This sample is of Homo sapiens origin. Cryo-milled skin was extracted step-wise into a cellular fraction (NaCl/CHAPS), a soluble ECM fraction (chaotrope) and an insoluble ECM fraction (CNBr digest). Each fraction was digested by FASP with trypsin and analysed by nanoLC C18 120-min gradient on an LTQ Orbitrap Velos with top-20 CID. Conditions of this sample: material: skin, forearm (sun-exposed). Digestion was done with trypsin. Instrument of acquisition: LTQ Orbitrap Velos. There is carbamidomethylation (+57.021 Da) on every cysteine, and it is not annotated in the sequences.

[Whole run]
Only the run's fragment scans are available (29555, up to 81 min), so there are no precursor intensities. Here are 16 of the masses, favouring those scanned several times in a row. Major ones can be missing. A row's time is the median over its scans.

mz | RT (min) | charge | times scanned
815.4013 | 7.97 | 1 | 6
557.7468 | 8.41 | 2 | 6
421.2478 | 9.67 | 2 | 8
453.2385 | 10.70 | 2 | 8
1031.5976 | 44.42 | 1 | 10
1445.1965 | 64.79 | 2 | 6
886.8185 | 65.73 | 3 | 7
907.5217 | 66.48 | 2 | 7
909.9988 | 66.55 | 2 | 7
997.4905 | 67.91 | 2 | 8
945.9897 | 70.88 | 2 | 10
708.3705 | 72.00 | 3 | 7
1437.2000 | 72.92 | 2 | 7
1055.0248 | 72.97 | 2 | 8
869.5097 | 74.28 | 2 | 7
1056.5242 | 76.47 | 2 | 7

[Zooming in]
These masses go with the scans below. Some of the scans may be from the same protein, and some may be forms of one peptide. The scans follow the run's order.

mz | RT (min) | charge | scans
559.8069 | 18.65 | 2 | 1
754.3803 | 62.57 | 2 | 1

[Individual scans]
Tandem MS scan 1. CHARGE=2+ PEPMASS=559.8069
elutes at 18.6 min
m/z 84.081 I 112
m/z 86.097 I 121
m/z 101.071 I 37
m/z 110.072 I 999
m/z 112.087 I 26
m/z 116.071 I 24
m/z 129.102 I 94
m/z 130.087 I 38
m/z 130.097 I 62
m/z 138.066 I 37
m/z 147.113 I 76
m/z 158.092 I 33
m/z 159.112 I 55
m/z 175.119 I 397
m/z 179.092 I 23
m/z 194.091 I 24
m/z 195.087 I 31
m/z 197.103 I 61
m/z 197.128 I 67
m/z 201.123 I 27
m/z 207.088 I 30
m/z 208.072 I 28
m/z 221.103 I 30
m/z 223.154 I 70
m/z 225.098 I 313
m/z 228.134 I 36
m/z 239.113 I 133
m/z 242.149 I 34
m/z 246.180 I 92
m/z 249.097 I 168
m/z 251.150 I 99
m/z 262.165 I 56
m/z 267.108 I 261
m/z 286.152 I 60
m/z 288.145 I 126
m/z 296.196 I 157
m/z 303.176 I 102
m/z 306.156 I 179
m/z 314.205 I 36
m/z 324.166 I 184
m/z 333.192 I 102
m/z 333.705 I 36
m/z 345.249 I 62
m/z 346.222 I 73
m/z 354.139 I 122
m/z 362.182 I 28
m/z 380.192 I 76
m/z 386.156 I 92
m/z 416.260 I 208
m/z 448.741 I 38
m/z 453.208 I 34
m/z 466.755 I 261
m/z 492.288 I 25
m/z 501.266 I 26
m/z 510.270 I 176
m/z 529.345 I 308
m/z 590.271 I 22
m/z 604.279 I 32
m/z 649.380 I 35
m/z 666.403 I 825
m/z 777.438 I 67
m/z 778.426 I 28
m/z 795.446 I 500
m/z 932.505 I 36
Matches:
#1 VSHEHLLQR: confident, 99%
What each peak is: imm. L/I 86.097, imm. Q 101.071, imm. H 110.072, imm. R-NH3 112.087, y1-NH3+ 158.092, a2+ 159.112, y1+ 175.119, int SH-CO 197.103, int SH-H2O 207.088, int HL-CO 223.154, int SH 225.098, int HE-CO 239.113, int LQ 242.149, int HE-H2O 249.097, int HL 251.150, int HE 267.108, y2-NH3+ 286.152, y2+ 303.176, b3-H2O+ 306.156, b3+ 324.166, y5++ 333.705, int SHE 354.139, int EHL-H2O 362.182, int EHL 380.192, y3+ 416.260, b4+ 453.208, y7++ 466.755, int HLLQ 492.288, y8-H2O++ 501.266, y8++ 510.270, y4+ 529.345, b5+ 590.271, y5-NH3+ 649.380, y5+ 666.403, y6-H2O+ 777.438, y6-NH3+ 778.426, y6+ 795.446, y7+ 932.505

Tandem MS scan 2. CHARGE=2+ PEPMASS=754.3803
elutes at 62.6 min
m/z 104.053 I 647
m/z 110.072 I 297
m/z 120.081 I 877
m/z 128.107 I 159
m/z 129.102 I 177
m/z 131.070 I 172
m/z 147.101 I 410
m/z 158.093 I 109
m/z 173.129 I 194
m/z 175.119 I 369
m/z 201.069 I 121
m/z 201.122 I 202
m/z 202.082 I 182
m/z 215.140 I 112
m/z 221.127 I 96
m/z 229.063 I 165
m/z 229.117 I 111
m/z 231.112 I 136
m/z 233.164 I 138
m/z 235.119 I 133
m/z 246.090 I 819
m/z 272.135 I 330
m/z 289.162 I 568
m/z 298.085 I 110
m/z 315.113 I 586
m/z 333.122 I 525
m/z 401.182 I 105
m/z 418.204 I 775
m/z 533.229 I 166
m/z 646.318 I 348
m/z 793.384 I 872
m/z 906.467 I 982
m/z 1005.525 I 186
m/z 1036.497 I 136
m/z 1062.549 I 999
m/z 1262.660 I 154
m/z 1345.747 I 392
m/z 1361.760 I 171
Matches:
#1 MNSLGVLFLDENR: confident, 99%
What each peak is: imm. M 104.053, imm. F 120.081, y1-NH3+ 158.093, int SL-CO 173.129, y1+ 175.119, int SL 201.122, int NS 202.082, b2-NH3+ 229.063, int LD 229.117, b2+ 246.090, y2-NH3+ 272.135, y2+ 289.162, b3-H2O+ 315.113, b3+ 333.122, y3-NH3+ 401.182, y3+ 418.204, y4+ 533.229, y5+ 646.318, y6+ 793.384, y7+ 906.467, y8+ 1005.525, y9+ 1062.549, y11+ 1262.660

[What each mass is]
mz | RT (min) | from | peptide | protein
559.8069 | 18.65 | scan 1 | VSHEHLLQR | MARCO
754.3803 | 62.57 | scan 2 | MNSLGVLFLDENR | GDF10